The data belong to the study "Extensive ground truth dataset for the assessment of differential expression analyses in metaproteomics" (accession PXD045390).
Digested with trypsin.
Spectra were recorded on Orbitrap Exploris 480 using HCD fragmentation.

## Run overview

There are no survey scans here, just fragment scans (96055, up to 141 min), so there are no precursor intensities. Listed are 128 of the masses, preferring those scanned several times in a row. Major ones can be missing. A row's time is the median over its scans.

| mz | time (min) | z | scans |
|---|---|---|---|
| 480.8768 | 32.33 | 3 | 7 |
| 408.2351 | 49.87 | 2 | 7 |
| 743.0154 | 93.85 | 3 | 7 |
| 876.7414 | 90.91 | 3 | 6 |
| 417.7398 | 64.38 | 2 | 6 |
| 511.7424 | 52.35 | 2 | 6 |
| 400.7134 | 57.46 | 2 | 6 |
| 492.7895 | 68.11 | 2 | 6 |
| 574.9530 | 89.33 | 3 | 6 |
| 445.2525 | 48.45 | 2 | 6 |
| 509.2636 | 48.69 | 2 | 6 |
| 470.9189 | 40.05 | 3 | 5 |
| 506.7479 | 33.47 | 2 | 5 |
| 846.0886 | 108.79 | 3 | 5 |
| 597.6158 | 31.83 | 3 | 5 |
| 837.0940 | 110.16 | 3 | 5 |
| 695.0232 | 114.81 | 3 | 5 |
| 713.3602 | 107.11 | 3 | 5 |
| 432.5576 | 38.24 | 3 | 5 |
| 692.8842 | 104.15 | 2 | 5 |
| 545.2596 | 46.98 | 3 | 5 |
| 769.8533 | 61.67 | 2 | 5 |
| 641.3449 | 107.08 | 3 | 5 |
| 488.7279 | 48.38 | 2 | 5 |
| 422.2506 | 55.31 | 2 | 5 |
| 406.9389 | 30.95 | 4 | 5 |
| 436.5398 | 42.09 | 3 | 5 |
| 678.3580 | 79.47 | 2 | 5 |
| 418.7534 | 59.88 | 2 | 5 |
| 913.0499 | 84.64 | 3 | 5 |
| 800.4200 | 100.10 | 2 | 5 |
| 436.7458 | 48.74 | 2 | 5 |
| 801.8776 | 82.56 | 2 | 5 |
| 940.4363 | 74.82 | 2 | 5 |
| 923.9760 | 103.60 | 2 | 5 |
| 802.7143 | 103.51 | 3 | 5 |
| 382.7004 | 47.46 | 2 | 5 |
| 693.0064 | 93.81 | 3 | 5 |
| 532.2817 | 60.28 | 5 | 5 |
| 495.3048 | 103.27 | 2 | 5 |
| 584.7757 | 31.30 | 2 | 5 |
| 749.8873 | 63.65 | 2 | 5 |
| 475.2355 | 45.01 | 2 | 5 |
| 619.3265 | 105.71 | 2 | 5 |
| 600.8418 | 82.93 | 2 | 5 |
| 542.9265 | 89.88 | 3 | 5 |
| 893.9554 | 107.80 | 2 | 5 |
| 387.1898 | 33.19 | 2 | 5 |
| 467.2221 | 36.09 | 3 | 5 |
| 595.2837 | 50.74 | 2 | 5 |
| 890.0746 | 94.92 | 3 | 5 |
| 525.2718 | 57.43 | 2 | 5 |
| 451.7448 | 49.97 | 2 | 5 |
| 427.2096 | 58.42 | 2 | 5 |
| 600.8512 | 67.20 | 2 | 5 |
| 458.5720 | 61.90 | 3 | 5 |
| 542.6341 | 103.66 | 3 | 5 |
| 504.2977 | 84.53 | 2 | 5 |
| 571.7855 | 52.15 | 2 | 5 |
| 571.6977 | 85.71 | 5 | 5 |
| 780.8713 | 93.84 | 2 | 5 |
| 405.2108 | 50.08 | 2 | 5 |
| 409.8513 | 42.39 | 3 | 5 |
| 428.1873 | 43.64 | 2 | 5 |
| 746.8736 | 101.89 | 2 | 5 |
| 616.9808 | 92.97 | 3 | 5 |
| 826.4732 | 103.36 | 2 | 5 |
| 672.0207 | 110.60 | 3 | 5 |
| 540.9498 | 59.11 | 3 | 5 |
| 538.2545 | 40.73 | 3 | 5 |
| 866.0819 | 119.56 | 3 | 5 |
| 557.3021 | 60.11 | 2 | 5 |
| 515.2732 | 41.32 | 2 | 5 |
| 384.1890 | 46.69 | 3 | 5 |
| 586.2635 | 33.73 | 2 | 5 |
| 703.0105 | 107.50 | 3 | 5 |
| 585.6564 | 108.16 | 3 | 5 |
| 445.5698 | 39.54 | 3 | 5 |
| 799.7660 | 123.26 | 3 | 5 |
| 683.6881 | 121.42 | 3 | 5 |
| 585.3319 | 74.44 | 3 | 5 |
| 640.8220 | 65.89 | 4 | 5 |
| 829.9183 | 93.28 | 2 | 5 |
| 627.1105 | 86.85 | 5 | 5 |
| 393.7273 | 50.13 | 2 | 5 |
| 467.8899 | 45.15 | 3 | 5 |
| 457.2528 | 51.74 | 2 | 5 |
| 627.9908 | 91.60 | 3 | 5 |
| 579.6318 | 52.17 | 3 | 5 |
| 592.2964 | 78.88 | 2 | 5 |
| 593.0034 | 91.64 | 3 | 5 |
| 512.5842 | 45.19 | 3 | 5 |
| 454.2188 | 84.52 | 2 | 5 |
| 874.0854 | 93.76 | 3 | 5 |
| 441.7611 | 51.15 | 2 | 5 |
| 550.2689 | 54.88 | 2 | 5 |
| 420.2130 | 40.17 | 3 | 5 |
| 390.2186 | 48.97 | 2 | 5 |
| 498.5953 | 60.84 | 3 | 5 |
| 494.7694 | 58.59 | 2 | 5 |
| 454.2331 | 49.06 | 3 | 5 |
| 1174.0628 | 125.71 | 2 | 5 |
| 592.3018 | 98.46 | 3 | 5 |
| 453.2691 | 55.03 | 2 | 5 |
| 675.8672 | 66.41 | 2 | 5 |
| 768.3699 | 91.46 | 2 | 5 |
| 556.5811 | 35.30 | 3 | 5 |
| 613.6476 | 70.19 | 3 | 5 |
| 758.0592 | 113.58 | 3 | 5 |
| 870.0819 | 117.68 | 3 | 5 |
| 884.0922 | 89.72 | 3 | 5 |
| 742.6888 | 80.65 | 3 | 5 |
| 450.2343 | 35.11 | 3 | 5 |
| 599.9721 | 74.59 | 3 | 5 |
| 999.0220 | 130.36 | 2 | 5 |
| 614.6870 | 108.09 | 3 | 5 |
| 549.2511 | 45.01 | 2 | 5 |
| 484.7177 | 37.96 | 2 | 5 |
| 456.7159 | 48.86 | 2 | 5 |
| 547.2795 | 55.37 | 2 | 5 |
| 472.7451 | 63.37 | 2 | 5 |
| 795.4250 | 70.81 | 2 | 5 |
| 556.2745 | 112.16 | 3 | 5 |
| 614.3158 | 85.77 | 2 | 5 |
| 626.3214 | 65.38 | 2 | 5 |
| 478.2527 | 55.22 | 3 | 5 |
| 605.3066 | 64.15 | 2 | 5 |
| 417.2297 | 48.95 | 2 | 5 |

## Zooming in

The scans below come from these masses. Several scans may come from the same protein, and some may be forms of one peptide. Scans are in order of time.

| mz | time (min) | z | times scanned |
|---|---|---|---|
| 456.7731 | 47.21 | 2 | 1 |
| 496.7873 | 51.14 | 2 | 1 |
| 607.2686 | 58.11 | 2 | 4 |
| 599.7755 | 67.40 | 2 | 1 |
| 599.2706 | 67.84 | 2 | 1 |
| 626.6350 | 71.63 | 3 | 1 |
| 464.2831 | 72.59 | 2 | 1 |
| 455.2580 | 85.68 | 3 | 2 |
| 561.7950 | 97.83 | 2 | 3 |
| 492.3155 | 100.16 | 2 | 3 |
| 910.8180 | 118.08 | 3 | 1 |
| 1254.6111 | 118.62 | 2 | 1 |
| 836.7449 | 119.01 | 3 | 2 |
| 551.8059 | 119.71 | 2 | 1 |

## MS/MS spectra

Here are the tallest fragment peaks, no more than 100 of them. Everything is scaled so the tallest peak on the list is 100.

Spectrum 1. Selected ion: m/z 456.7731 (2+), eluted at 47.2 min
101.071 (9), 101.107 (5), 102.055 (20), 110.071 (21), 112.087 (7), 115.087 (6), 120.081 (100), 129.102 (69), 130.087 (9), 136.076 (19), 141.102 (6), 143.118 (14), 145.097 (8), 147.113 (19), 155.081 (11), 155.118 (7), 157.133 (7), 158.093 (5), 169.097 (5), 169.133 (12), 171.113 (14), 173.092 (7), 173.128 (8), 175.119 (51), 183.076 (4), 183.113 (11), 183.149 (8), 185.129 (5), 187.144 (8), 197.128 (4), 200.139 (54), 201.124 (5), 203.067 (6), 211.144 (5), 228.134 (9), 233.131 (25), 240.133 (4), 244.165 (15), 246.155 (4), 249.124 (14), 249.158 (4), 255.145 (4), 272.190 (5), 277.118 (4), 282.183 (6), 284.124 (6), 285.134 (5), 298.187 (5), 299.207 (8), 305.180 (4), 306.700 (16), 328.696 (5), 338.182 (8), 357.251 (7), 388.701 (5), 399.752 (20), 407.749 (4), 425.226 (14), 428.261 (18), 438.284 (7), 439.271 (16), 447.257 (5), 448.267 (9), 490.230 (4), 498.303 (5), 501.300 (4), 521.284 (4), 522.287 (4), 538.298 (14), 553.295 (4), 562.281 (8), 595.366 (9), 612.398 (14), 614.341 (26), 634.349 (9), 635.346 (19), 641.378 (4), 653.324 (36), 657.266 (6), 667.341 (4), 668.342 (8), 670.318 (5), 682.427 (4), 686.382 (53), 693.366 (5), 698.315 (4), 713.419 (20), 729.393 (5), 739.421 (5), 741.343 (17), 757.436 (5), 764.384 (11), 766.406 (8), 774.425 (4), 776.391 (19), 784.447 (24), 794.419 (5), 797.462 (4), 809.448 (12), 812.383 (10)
Best candidate: KAVWGVPR
Estimated confidence: secure
From: Sialidase domain-containing protein (pRL90099, Q1M8Q8, Rhizobium johnstonii)
What each peak is:
101.107 a1
112.087 R-NH3 immonium
158.093 y1-NH3
175.119 y1
183.113 b2-NH3
200.139 b2
255.145 y2-NH3
282.183 b3-NH3
299.207 b3
428.261 y4
614.341 y5
641.378 b6
784.447 y7
Probable co-eluting peptide: FHDGEAFDAASAK/3 at m/z 455.87, with y1 147.113, b2 285.134, y3 305.180, y5 447.257, y6 562.281, b6 657.266

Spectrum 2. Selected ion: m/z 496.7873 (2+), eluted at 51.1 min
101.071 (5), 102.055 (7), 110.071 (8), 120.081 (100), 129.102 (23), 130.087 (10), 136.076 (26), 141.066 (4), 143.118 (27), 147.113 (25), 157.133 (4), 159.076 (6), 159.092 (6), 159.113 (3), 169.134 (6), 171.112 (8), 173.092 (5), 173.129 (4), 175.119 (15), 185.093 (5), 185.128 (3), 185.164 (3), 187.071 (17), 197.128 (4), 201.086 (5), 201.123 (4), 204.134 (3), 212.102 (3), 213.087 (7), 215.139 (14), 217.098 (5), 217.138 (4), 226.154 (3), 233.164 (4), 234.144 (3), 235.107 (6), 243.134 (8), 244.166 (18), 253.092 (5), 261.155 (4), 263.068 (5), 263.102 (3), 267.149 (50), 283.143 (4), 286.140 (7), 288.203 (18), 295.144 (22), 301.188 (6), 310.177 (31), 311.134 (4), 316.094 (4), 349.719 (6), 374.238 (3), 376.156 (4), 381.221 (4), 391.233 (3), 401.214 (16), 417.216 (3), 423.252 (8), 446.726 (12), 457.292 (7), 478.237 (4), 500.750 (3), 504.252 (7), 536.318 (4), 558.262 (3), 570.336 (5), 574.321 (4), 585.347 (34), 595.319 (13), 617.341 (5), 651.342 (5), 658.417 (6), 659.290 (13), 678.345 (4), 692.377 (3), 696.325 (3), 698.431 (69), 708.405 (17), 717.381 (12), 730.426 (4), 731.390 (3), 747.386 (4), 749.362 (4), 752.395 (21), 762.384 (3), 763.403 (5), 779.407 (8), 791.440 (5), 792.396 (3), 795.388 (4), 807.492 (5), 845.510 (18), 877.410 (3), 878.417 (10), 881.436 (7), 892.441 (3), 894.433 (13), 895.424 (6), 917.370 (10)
Best candidate: FFIQRPGK
Estimated confidence: secure
From: Conserved hypothetical exported protein (RL4562, Q1MAJ2, Rhizobium johnstonii)
What each peak is:
101.071 Q immonium
120.081 F immonium
129.102 y1-H2O
130.087 y1-NH3
147.113 y1
204.134 y2
267.149 a2
295.144 b2
301.188 y3
349.719 y6^2
423.252 y7^2
457.292 y4
585.347 y5
692.377 b5
698.431 y6
845.510 y7
Probable co-eluting peptide: LESYQLGGK/2 at m/z 497.76, with b2 243.134, y3 261.155, y4 374.238, y7 752.395, y8 881.436

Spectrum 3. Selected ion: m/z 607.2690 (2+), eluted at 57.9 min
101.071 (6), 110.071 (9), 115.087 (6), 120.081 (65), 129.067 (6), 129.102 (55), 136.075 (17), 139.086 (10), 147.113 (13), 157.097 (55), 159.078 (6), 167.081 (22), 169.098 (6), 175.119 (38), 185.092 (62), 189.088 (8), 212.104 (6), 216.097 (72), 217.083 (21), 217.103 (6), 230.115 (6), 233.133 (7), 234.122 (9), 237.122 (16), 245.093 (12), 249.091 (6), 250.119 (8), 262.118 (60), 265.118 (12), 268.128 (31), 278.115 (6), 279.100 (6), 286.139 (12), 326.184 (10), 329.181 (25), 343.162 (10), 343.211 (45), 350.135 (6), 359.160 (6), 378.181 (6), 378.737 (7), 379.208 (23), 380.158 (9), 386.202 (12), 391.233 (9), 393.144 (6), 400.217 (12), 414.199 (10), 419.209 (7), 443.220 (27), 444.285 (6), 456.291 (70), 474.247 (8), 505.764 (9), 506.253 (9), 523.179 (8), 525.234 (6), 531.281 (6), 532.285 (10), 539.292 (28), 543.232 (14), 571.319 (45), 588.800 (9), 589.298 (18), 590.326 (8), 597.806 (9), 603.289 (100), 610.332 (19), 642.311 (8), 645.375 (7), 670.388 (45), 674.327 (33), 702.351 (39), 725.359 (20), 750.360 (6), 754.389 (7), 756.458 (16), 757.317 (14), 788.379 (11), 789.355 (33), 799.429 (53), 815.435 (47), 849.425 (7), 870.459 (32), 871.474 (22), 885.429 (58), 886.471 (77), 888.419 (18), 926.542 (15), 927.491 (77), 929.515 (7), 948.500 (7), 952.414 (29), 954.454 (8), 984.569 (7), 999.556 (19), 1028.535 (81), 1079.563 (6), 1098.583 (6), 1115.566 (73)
Best candidate: FNYDAPSPM(ox)R
Estimated confidence: secure
From: Conserved hypothetical exported protein (RL4562, Q1MAJ2, Rhizobium johnstonii)
What each peak is:
120.081 F immonium
136.075 Y immonium
175.119 y1
234.122 a2
245.093 b2-NH3
262.118 b2
419.209 y3
523.179 b4-NH3
539.292 y5-CH4SO
603.289 y5
610.332 y6-CH4SO
674.327 y6
725.359 y7-CH4SO
789.355 y7
888.419 y8-CH4SO
952.414 y8
Probable co-eluting peptide: TNIALVENNAR/2 at m/z 607.83, with b2 216.097, b3 329.181, b4 400.217, y6 702.351, y7 815.435, y8 886.471, y9 999.556

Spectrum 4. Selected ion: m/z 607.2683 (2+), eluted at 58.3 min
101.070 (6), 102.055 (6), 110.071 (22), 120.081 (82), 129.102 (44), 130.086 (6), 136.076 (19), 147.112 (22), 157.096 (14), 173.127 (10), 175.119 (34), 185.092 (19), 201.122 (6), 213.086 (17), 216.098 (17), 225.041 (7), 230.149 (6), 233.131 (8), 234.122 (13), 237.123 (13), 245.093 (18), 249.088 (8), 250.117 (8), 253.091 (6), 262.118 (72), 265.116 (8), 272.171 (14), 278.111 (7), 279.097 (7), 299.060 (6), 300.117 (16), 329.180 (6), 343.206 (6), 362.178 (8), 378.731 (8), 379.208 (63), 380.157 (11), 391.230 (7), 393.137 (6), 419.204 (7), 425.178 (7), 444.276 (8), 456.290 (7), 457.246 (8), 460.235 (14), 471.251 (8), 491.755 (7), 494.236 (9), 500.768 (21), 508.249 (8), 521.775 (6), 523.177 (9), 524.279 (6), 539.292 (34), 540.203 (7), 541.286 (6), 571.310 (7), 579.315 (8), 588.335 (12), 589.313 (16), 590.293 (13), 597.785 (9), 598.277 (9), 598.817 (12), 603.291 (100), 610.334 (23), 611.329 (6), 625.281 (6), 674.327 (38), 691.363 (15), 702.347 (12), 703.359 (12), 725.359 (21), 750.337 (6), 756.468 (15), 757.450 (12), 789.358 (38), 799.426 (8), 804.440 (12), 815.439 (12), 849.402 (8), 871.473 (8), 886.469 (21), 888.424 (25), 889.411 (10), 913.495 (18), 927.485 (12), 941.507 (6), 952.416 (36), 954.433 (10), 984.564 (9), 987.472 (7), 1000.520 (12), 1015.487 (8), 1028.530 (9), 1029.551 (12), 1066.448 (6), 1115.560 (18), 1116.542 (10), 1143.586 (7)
Same precursor as scan 3 and at about the same time. Recurring here: that scan's b2, y1, y3, y5, y6, y7 and y8.
Best candidate: FNYDAPSPM(ox)R
Estimated confidence: secure
From: Conserved hypothetical exported protein (RL4562, Q1MAJ2, Rhizobium johnstonii)
What each peak is:
120.081 F immonium
136.076 Y immonium
175.119 y1
234.122 a2
245.093 b2-NH3
262.118 b2
393.137 internal NYD
419.204 y3
425.178 b3
523.177 b4-NH3
539.292 y5-CH4SO
540.203 b4
603.291 y5
674.327 y6
725.359 y7-CH4SO
789.358 y7
888.424 y8-CH4SO
952.416 y8
1066.448 y9

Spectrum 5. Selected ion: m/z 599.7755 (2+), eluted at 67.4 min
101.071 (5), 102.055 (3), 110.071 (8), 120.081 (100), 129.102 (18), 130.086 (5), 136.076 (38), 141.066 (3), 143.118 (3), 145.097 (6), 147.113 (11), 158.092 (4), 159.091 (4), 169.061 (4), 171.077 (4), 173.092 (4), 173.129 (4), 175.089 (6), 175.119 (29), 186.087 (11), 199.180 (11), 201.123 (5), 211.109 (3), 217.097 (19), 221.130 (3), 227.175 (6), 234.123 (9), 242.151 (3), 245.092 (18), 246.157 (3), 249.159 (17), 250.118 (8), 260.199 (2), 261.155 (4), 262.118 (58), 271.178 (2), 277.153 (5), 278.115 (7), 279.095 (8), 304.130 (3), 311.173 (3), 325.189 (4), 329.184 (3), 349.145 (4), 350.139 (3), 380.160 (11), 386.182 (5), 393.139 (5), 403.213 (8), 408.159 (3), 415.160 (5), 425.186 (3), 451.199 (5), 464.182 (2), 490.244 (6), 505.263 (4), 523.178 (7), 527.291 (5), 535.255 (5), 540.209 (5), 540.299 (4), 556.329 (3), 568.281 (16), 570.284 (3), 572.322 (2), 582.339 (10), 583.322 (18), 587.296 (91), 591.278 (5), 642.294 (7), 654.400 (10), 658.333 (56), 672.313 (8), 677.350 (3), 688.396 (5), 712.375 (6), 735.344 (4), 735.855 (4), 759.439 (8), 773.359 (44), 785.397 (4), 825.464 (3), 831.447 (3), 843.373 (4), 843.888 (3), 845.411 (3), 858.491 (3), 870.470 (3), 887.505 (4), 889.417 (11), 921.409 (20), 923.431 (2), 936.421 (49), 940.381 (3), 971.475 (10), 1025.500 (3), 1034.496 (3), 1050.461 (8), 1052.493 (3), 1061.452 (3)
Best candidate: FNYDAPSPMR as its M+1 isotope
Estimated confidence: secure
From: Conserved hypothetical exported protein (RL4562, Q1MAJ2, Rhizobium johnstonii)
What each peak is:
120.081 F immonium
136.076 Y immonium
158.092 y1-NH3
175.119 y1
234.123 a2
245.092 b2-NH3
250.118 internal NY-CO
262.118 b2
278.115 internal NY
279.095 internal YD
386.182 y3-NH3
393.139 internal NYD
403.213 y3
408.159 b3-NH3
425.186 b3
490.244 y4
523.178 b4-NH3
540.209 b4
587.296 y5
658.333 y6
773.359 y7
936.421 y8
1050.461 y9

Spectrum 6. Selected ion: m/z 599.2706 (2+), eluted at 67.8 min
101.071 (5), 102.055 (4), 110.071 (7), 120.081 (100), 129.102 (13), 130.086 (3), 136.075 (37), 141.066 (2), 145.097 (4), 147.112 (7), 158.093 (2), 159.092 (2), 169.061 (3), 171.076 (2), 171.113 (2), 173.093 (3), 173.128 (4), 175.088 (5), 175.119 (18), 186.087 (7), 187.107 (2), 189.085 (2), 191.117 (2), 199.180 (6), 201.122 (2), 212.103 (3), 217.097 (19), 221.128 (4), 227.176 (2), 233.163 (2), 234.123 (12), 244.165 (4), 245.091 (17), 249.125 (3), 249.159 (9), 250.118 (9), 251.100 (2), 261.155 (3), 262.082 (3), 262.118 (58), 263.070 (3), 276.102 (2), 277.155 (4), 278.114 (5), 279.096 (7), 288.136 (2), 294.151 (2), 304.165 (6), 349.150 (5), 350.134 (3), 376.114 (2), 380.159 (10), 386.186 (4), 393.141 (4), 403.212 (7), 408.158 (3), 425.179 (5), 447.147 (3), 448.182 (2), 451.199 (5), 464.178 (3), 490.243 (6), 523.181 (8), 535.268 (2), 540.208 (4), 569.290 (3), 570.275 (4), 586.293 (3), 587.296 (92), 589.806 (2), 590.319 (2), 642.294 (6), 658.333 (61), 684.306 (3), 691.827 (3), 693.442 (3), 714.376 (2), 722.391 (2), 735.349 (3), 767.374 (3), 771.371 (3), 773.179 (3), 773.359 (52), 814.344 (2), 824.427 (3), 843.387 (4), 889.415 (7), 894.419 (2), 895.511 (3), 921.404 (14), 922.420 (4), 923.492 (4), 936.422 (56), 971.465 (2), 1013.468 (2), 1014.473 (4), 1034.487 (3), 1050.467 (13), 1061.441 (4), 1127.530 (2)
Relative to scan 4, this peptide measures about 16.00 Da lighter. Shared peaks include that scan's b2, b3, b4 and y1. Shifted by that mass: that scan's y3 to 403.212, y5 to 587.296, y6 to 658.333, y7 to 773.359, y8 to 936.422.
Best candidate: FNYDAPSPMR
Estimated confidence: secure
From: Conserved hypothetical exported protein (RL4562, Q1MAJ2, Rhizobium johnstonii)
What each peak is:
120.081 F immonium
136.075 Y immonium
158.093 y1-NH3
175.119 y1
234.123 a2
245.091 b2-NH3
250.118 internal NY-CO
251.100 internal YD-CO
262.118 b2
278.114 internal NY
279.096 internal YD
294.151 y5^2
350.134 internal YDA
386.186 y3-NH3
393.141 internal NYD
403.212 y3
408.158 b3-NH3
425.179 b3
464.178 internal NYDA
490.243 y4
523.181 b4-NH3
540.208 b4
569.290 y5-H2O
570.275 y5-NH3
587.296 y5
658.333 y6
773.359 y7
936.422 y8
1050.467 y9

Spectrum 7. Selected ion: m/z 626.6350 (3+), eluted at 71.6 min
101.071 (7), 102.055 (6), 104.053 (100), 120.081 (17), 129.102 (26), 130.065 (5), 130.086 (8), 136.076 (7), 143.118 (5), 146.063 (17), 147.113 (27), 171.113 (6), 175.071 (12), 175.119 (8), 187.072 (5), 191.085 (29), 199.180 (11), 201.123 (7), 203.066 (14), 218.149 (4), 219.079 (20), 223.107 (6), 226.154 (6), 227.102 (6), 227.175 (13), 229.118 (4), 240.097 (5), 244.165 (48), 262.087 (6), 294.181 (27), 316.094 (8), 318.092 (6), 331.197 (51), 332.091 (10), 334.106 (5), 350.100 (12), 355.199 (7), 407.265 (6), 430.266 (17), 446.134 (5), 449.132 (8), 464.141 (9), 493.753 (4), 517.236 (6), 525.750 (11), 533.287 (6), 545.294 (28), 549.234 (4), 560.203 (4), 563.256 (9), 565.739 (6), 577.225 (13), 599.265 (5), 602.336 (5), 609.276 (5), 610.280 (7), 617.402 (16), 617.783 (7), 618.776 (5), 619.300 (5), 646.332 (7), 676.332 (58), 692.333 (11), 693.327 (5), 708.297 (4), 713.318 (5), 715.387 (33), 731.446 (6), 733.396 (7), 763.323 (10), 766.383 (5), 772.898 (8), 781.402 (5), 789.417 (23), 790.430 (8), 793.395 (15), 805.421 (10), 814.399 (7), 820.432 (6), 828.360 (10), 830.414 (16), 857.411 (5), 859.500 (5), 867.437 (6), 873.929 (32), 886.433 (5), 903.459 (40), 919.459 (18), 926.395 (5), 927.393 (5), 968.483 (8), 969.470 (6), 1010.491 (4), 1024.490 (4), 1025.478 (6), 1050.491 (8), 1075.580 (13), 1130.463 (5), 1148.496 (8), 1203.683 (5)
Best candidate: MSDDPEKSEQNPLIFK
Estimated confidence: secure
From: Sialidase domain-containing protein (pRL90099, Q1M8Q8, Rhizobium johnstonii)
What each peak is:
101.071 Q immonium
102.055 E immonium
104.053 M immonium
120.081 F immonium
129.102 y1-H2O
130.086 y1-NH3
147.113 y1
191.085 a2
219.079 b2
294.181 y2
316.094 b3-H2O
318.092 internal SDD
334.106 b3
355.199 internal PEK
407.265 y3
449.132 b4
602.336 y10^2
617.402 y5
715.387 y12^2
731.446 y6
772.898 y13^2
830.414 y14^2
859.500 y7
873.929 y15^2
1075.580 y9
1203.683 y10
Probable co-eluting peptide: DSM(ox)NLMDVSPK/2 at m/z 626.78, with b2 203.066, y2 244.165, y3 331.197, b3 350.100, y4 430.266, b4 464.141, y5 545.294, b5 577.225, y6 676.332, y7 789.417, y8 903.459, y9 1050.491

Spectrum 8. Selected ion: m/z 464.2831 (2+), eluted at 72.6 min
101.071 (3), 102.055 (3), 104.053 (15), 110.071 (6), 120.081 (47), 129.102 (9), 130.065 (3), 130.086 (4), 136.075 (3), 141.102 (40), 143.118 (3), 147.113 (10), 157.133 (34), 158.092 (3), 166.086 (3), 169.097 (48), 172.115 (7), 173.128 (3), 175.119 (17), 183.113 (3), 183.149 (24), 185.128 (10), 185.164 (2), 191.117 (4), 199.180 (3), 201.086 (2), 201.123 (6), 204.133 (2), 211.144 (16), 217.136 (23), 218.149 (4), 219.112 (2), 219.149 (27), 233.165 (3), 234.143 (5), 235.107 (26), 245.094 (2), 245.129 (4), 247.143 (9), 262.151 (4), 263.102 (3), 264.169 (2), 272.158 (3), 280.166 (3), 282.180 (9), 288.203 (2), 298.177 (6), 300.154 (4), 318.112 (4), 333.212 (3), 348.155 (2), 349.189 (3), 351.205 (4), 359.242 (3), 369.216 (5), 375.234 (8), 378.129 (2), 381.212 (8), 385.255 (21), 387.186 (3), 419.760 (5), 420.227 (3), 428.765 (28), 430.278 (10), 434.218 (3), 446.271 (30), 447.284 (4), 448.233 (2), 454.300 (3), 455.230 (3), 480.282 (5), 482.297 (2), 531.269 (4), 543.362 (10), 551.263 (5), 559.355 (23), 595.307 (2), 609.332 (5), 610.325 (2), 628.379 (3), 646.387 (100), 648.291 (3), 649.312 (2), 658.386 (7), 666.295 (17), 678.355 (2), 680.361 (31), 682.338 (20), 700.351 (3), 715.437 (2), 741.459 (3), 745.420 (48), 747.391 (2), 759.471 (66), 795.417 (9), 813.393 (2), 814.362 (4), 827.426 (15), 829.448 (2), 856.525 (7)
Best candidate: APLSLAISR
Estimated confidence: secure
From: Sialidase domain-containing protein (pRL90099, Q1M8Q8, Rhizobium johnstonii)
What each peak is:
141.102 a2
158.092 y1-NH3
169.097 b2
175.119 y1
262.151 y2
264.169 b3-H2O
280.166 internal PLS-H2O
282.180 b3
298.177 internal PLS
351.205 b4-H2O
369.216 b4
375.234 y3
419.760 y8-H2O^2
428.765 y8^2
446.271 y4
454.300 a5
482.297 b5
559.355 y5
628.379 y6-H2O
646.387 y6
741.459 y7-H2O
759.471 y7
856.525 y8
Probable co-eluting peptide: ALSDIAAIR/2 at m/z 465.27, with b2 185.128, b3 272.158, y2 288.203, y3 359.242, b4 387.186, y4 430.278, y5 543.362, y6 658.386, y7 745.420

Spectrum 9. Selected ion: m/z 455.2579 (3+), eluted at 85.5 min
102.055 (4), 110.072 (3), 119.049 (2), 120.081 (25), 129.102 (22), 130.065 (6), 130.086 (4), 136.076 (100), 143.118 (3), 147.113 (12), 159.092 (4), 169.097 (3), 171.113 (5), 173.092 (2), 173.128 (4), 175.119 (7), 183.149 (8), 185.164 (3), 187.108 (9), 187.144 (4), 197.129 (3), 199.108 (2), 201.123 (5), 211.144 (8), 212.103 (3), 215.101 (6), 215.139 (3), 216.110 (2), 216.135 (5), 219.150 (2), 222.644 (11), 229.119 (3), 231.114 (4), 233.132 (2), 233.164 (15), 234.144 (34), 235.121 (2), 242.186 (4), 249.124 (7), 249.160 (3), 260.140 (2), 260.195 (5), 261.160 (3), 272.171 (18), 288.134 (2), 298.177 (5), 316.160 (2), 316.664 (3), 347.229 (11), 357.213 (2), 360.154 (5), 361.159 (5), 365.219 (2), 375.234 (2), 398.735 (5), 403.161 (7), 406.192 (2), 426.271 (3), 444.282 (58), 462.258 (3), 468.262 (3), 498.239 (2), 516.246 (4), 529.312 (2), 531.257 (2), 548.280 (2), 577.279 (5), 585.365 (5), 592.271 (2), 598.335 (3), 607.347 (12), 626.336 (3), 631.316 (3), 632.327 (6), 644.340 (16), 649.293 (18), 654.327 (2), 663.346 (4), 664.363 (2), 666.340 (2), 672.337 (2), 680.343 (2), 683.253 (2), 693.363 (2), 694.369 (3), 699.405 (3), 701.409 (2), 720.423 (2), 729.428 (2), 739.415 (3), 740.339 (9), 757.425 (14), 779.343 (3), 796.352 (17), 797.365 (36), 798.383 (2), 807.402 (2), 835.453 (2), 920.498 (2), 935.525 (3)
Best candidate: LKTWDLYPLSK
Estimated confidence: secure
From: Conserved hypothetical exported protein (RL4562, Q1MAJ2, Rhizobium johnstonii)
What each peak is:
129.102 y1-H2O
130.086 y1-NH3
136.076 Y immonium
147.113 y1
159.092 W immonium
173.128 internal LS-CO
183.149 internal PL-CO
201.123 internal LS
211.144 internal PL
216.135 y2-H2O
222.644 y4^2
229.119 internal DL
234.144 y2
242.186 b2
260.140 internal TW-CO
288.134 internal TW
298.177 internal PLS
347.229 y3
403.161 internal TWD
426.271 y4-H2O
444.282 y4
516.246 internal TWDL
529.312 b4
531.257 internal KTWD
607.347 y5
626.336 b5-H2O
644.340 b5
720.423 y6
729.428 a6
739.415 b6-H2O
757.425 b6
835.453 y7
920.498 b7

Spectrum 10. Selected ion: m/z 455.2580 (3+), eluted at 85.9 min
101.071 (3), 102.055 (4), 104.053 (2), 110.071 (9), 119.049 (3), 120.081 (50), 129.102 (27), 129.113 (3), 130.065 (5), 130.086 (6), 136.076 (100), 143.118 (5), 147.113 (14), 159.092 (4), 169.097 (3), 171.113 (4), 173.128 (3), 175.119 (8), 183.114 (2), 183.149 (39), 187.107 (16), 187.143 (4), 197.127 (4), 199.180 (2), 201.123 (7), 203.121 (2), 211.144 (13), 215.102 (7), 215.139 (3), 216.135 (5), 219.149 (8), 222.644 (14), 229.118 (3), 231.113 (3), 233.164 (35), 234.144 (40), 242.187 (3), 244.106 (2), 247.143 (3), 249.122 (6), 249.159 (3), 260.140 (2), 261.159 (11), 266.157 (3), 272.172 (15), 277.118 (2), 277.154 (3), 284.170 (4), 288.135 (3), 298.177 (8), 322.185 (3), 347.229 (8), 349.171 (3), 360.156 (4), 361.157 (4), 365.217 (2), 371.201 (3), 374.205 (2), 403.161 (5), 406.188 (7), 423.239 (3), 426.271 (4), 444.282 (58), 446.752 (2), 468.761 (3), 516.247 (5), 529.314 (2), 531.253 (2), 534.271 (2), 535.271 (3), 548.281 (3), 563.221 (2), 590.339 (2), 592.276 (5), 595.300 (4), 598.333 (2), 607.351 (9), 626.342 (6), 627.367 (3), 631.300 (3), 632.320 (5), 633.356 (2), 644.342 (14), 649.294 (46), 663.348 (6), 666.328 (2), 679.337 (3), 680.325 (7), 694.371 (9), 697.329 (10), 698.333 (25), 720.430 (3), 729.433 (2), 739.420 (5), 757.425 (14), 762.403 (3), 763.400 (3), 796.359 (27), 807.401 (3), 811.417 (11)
Same precursor as scan 9 and at about the same time. The peaks in common include scan 9's b6, y1, y2, y3, y4, y4^2, y5 and y6.
Best candidate: LKTWDLYPLSK
Estimated confidence: secure
From: Conserved hypothetical exported protein (RL4562, Q1MAJ2, Rhizobium johnstonii)
What each peak is:
129.102 y1-H2O
130.086 y1-NH3
136.076 Y immonium
147.113 y1
159.092 W immonium
216.135 y2-H2O
222.644 y4^2
234.144 y2
242.187 b2
298.177 internal PLS
347.229 y3
374.205 internal LYP
403.161 internal TWD
426.271 y4-H2O
444.282 y4
516.247 internal TWDL
529.314 b4
531.253 internal KTWD
607.351 y5
644.342 b5
720.430 y6
729.433 a6
739.420 b6-H2O
757.425 b6

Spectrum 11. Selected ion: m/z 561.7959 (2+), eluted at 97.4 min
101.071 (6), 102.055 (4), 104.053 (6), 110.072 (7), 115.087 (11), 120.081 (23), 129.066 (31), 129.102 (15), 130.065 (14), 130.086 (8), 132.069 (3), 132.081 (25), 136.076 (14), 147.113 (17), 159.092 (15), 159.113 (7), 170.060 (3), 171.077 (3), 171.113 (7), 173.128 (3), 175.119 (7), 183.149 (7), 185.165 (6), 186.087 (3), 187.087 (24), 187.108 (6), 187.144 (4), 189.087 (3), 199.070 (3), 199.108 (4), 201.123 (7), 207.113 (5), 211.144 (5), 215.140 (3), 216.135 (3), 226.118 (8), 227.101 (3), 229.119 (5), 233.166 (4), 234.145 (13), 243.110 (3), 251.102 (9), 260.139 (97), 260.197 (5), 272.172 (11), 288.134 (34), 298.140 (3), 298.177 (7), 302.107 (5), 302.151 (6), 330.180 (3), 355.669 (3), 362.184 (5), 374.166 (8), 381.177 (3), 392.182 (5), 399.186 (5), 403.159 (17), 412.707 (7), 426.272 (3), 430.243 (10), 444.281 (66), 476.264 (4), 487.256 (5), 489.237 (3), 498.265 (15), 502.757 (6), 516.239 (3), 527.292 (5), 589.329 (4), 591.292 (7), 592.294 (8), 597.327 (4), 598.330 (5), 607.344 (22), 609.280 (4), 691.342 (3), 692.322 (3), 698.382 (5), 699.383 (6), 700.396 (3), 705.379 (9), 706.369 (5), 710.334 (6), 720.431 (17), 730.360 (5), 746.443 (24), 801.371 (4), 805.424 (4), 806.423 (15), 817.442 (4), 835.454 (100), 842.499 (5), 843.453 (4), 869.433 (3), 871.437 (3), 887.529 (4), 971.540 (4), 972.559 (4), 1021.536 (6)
Relative to scan 9, the neutral mass is about 241.17 Da lighter. Shared peaks include scan 9's y1, y2, y4, y5, y6 and y7. Moved by the same mass: scan 9's b4 to 288.134 (b2 here), b5 to 403.159 (b3 here), b6 to 516.239 (b4 here).
Best candidate: TWDLYPLSK
Estimated confidence: secure
From: Conserved hypothetical exported protein (RL4562, Q1MAJ2, Rhizobium johnstonii)
What each peak is:
129.102 y1-H2O
130.086 y1-NH3
136.076 Y immonium
147.113 y1
159.092 W immonium
173.128 internal LS-CO
183.149 internal PL-CO
201.123 internal LS
211.144 internal PL
216.135 y2-H2O
229.119 internal DL
234.145 y2
260.139 a2
288.134 b2
298.177 internal PLS
392.182 internal DLY
403.159 b3
426.272 y4-H2O
444.281 y4
489.237 internal DLYP
502.757 y8-NH3^2
516.239 b4
589.329 y5-H2O
607.344 y5
720.431 y6
817.442 y7-H2O
835.454 y7
871.437 b7-H2O
1021.536 y8

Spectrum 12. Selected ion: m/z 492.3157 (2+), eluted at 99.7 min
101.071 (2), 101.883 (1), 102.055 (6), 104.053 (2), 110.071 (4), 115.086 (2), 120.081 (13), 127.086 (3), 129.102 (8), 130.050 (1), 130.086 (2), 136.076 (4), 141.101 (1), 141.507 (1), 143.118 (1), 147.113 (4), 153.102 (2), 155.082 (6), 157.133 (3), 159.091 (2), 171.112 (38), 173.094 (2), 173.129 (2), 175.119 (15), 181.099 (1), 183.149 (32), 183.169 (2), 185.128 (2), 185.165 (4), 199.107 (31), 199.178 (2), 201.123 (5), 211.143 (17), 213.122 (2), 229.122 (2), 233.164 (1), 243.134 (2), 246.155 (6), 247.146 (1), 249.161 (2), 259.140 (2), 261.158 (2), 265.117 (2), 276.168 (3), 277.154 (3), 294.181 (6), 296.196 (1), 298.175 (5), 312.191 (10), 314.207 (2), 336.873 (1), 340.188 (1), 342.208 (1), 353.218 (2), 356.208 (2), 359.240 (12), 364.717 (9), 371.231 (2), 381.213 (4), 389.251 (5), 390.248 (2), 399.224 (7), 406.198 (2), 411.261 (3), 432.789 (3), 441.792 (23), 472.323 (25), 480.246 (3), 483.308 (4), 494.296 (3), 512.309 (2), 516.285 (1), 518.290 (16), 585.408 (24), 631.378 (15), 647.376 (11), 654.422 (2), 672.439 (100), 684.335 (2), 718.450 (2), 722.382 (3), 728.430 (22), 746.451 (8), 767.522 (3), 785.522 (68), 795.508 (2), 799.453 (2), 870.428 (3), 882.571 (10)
Best candidate: TPLSLLLAR
Estimated confidence: secure
From: Conserved hypothetical exported protein (RL4562, Q1MAJ2, Rhizobium johnstonii)
What each peak is:
157.133 internal LA-CO
171.112 a2
173.129 internal LS-CO
175.119 y1
181.099 b2-H2O
183.149 internal PL-CO
185.128 internal LA
199.107 b2
201.123 internal LS
211.143 internal PL
246.155 y2
294.181 b3-H2O
296.196 internal LSL-H2O
298.175 internal PLS
312.191 b3
314.207 internal LSL
359.240 y3
371.231 a4
381.213 b4-H2O
399.224 b4
411.261 internal PLSL
432.789 y8-H2O^2
441.792 y8^2
472.323 y4
483.308 p-H2O^2
494.296 b5-H2O
512.309 b5
585.408 y5
654.422 y6-H2O
672.439 y6
785.522 y7
882.571 y8
Probable co-eluting peptide: KLYIEVPLELTR/3 at m/z 491.96, with y2 276.168, y3 389.251, y4 518.290, y5 631.378, b5 647.376, y6 728.430

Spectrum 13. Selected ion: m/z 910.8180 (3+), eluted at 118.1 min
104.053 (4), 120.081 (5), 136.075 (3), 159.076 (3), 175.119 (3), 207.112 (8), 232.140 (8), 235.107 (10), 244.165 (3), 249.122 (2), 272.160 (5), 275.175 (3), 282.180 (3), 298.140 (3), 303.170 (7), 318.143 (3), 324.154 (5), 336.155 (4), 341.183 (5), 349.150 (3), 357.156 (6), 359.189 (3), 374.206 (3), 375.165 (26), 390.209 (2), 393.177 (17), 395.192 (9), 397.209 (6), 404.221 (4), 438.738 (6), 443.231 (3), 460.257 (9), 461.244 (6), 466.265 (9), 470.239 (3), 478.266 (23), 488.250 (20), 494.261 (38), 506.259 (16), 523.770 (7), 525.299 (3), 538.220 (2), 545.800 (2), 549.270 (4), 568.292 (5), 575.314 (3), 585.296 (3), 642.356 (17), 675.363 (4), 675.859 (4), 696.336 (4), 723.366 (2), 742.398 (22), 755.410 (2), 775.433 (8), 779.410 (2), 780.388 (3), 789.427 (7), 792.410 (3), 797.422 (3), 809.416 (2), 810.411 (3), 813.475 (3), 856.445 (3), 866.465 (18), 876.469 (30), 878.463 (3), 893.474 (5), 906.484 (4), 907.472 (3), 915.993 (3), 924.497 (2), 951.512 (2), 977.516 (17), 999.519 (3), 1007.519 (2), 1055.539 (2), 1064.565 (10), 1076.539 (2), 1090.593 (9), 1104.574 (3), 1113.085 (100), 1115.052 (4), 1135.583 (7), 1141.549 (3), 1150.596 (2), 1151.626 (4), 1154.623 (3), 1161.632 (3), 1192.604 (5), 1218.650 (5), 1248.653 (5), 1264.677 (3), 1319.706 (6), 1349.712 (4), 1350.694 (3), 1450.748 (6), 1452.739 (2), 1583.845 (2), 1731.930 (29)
Best candidate: SFTGLPPEAVPALMTGAITPHPALEGR
Estimated confidence: secure
From: Sialidase domain-containing protein (pRL90099, Q1M8Q8, Rhizobium johnstonii)
What each peak is:
104.053 M immonium
120.081 F immonium
159.076 internal TG
175.119 y1
207.112 a2
232.140 y2
235.107 b2
249.122 internal FT
272.160 internal TGL
282.180 internal PAL
298.140 internal PEA
318.143 b3-H2O
324.154 internal PPE
336.155 b3
375.165 b4-H2O
390.209 y7^2
393.177 b4
395.192 internal PPEA
397.209 internal PEAV
438.738 y8^2
478.266 a5
488.250 b5-H2O
494.261 internal PPEAV
506.259 b5
545.800 y10^2
585.296 b6-H2O
642.356 y6
779.410 y7
809.416 y16-NH3^2
866.465 y17^2
876.469 y8
907.472 y18-NH3^2
915.993 y18^2
951.512 y19^2
977.516 y9
999.519 b10
1007.519 y20-NH3^2
1055.539 y21-H2O^2
1064.565 y21^2
1090.593 y10
1104.574 y22-NH3^2
1113.085 y22^2
1161.632 y11
1218.650 y12
1248.653 y25^2
1319.706 y13
1450.748 y14
1731.930 y17

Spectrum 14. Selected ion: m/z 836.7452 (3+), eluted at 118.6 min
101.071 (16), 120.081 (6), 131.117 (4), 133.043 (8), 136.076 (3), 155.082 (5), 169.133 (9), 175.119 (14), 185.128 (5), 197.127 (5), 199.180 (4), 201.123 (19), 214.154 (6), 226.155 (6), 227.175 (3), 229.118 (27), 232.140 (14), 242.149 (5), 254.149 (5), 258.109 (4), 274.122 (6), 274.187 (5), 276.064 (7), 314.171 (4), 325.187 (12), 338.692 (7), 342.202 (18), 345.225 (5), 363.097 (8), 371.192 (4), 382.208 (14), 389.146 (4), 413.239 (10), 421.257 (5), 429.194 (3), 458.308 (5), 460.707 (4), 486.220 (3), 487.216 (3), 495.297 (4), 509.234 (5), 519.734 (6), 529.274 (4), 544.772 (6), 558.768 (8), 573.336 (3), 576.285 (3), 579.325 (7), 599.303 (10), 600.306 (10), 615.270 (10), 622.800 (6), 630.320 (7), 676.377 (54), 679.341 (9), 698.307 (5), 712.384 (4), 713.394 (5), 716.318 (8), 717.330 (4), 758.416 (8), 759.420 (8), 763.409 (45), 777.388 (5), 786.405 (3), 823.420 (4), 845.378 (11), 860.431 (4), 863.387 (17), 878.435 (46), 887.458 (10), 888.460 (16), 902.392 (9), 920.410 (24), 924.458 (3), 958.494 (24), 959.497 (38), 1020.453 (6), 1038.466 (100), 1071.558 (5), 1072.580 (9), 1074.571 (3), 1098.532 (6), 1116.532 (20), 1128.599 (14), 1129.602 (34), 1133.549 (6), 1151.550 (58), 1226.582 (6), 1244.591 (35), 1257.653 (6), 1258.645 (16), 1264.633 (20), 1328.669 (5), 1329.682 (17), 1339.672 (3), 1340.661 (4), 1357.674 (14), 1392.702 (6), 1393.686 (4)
Best candidate: ISGDGGQTFGPVQILC(cam)DSPGTFVR
Estimated confidence: secure
From: Sialidase domain-containing protein (pRL90099, Q1M8Q8, Rhizobium johnstonii)
What each peak is:
101.071 Q immonium
120.081 F immonium
133.043 C(cam) immonium
155.082 internal GP
169.133 internal PV-CO
175.119 y1
197.127 internal PV
199.180 internal IL-CO
201.123 b2
214.154 internal QI-CO
227.175 internal IL
242.149 internal QI
254.149 internal GPV
274.122 internal LC(cam)
274.187 y2
276.064 internal C(cam)D
325.187 internal PVQ
338.692 y6^2
363.097 internal C(cam)DS
382.208 y7^2
389.146 internal LC(cam)D
421.257 y3
487.216 b6
519.734 y9^2
579.325 y5
615.270 b7
676.377 y6
698.307 b8-H2O
716.318 b8
763.409 y7
786.405 y14-NH3^2
823.420 y15^2
845.378 b9-H2O
860.431 y8-H2O
863.387 b9
878.435 y8
902.392 b10-H2O
920.410 b10
1020.453 y9-H2O
1038.466 y9
1116.532 b12
1133.549 y10-H2O
1151.550 y10
1226.582 b13-H2O
1244.591 b13
1264.633 y11
1329.682 a14
1339.672 b14-H2O
1357.674 b14
1392.702 y12

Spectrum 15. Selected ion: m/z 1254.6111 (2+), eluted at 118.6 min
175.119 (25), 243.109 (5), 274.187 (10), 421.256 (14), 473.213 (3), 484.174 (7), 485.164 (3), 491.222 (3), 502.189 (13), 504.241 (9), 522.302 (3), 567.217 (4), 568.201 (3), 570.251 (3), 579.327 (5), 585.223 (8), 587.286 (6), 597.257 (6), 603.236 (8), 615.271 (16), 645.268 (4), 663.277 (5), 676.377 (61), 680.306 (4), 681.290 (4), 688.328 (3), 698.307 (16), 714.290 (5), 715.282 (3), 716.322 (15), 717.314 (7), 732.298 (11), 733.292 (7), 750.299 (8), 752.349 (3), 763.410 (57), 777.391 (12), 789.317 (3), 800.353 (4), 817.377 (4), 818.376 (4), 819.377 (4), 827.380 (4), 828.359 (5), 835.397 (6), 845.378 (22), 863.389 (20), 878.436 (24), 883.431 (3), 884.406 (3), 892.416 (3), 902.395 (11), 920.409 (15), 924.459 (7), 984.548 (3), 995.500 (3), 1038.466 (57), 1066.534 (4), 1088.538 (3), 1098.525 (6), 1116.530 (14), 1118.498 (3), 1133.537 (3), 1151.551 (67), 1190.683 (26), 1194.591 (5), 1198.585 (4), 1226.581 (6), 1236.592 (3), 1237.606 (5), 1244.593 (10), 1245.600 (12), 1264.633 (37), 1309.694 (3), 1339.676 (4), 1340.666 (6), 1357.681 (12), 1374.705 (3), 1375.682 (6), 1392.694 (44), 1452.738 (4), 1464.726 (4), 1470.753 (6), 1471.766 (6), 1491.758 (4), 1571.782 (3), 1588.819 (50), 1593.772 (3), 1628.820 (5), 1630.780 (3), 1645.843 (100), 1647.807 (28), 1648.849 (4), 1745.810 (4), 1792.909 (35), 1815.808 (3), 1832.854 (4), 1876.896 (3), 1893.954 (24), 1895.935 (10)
Same neutral mass as scan 14, in a different charge state and at about the same time. Shared peaks include scan 14's y5, y6, y7, y8, y9, y10, y11 and y12.
Best candidate: ISGDGGQTFGPVQILC(cam)DSPGTFVR
Estimated confidence: secure
From: Sialidase domain-containing protein (pRL90099, Q1M8Q8, Rhizobium johnstonii)
What each peak is:
175.119 y1
243.109 internal GGQ
274.187 y2
421.256 y3
522.302 y4
579.327 y5
597.257 b7-H2O
615.271 b7
676.377 y6
688.328 a8
698.307 b8-H2O
716.322 b8
763.410 y7
835.397 a9
845.378 b9-H2O
863.389 b9
878.436 y8
892.416 a10
902.395 b10-H2O
920.409 b10
1038.466 y9
1088.538 a12
1098.525 b12-H2O
1116.530 b12
1133.537 y10-H2O
1151.551 y10
1226.581 b13-H2O
1244.593 b13
1245.600 p-H2O^2
1264.633 y11
1339.676 b14-H2O
1357.681 b14
1375.682 y12-NH3
1392.694 y12
1452.738 b15-H2O
1470.753 b15
1471.766 b15 iso1
1491.758 y13
1571.782 y14-NH3
1588.819 y14
1628.820 y15-NH3
1630.780 b16
1645.843 y15
1745.810 b17
1792.909 y16
1815.808 b18-NH3
1832.854 b18
1893.954 y17

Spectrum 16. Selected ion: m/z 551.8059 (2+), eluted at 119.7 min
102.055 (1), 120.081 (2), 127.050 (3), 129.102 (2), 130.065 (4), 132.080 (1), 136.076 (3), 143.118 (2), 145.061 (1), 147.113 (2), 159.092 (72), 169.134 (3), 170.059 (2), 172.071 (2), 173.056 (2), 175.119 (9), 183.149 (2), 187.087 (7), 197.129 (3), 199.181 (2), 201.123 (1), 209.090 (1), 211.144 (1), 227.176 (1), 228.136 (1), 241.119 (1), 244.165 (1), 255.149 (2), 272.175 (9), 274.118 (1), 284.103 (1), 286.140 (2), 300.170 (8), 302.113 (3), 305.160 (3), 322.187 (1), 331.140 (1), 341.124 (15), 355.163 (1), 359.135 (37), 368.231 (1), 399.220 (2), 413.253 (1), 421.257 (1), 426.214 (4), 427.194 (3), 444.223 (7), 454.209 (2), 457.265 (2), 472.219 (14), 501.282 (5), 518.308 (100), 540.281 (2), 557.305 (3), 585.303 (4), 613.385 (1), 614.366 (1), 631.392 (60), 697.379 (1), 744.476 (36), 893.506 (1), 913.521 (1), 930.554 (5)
Best candidate: GDWLLPVFR
Estimated confidence: secure
From: Sialidase domain-containing protein (pRL90099, Q1M8Q8, Rhizobium johnstonii)
What each peak is:
120.081 F immonium
145.061 a2
159.092 W immonium
169.134 internal PV-CO
173.056 b2
175.119 y1
183.149 internal LP-CO
197.129 internal PV
199.181 internal LL-CO
211.144 internal LP
227.176 internal LL
272.175 internal WL-CO
274.118 internal DW-CO
300.170 internal WL
302.113 internal DW
305.160 y2-NH3
322.187 y2
331.140 a3
341.124 b3-H2O
359.135 b3
413.253 internal WLL
421.257 y3
444.223 a4
454.209 b4-H2O
457.265 y7-NH3^2
472.219 b4
501.282 y4-NH3
518.308 y4
557.305 a5
585.303 b5
614.366 y5-NH3
631.392 y5
744.476 y6
913.521 y7-NH3
930.554 y7

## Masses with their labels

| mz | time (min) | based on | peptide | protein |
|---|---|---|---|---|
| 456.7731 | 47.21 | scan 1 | KAVWGVPR | Sialidase domain-containing protein (Q1M8Q8) |
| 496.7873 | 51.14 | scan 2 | FFIQRPGK | Conserved hypothetical exported protein (Q1MAJ2) |
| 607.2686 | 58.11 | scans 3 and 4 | FNYDAPSPM(ox)R | Conserved hypothetical exported protein (Q1MAJ2) |
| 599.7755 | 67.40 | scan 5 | FNYDAPSPMR as its M+1 isotope | Conserved hypothetical exported protein (Q1MAJ2) |
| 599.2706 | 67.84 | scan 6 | FNYDAPSPMR | Conserved hypothetical exported protein (Q1MAJ2) |
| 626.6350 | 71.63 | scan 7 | MSDDPEKSEQNPLIFK | Sialidase domain-containing protein (Q1M8Q8) |
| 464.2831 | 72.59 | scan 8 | APLSLAISR | Sialidase domain-containing protein (Q1M8Q8) |
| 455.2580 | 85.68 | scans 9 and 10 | LKTWDLYPLSK | Conserved hypothetical exported protein (Q1MAJ2) |
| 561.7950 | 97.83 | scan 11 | TWDLYPLSK | Conserved hypothetical exported protein (Q1MAJ2) |
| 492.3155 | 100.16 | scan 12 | TPLSLLLAR | Conserved hypothetical exported protein (Q1MAJ2) |
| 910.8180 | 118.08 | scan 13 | SFTGLPPEAVPALMTGAITPHPALEGR | Sialidase domain-containing protein (Q1M8Q8) |
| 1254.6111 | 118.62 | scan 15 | ISGDGGQTFGPVQILC(cam)DSPGTFVR | Sialidase domain-containing protein (Q1M8Q8) |
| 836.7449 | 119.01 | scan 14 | ISGDGGQTFGPVQILC(cam)DSPGTFVR | Sialidase domain-containing protein (Q1M8Q8) |
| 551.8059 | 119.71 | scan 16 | GDWLLPVFR | Sialidase domain-containing protein (Q1M8Q8) |

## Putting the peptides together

- Scans 1, 7, 8, 13, 14, 15 and 16: 6 peptides of Sialidase domain-containing protein (pRL90099, Q1M8Q8, Rhizobium johnstonii). These scans cover residues 2-28, 88-103, 130-153, 162-170 and 312-328 of its 395 residues.
- Scans 2, 3, 4, 5, 6, 9, 10, 11 and 12: 5 peptides of Conserved hypothetical exported protein (RL4562, Q1MAJ2, Rhizobium johnstonii). These scans cover residues 78-85, 88-97 and 112-131 of its 222 residues.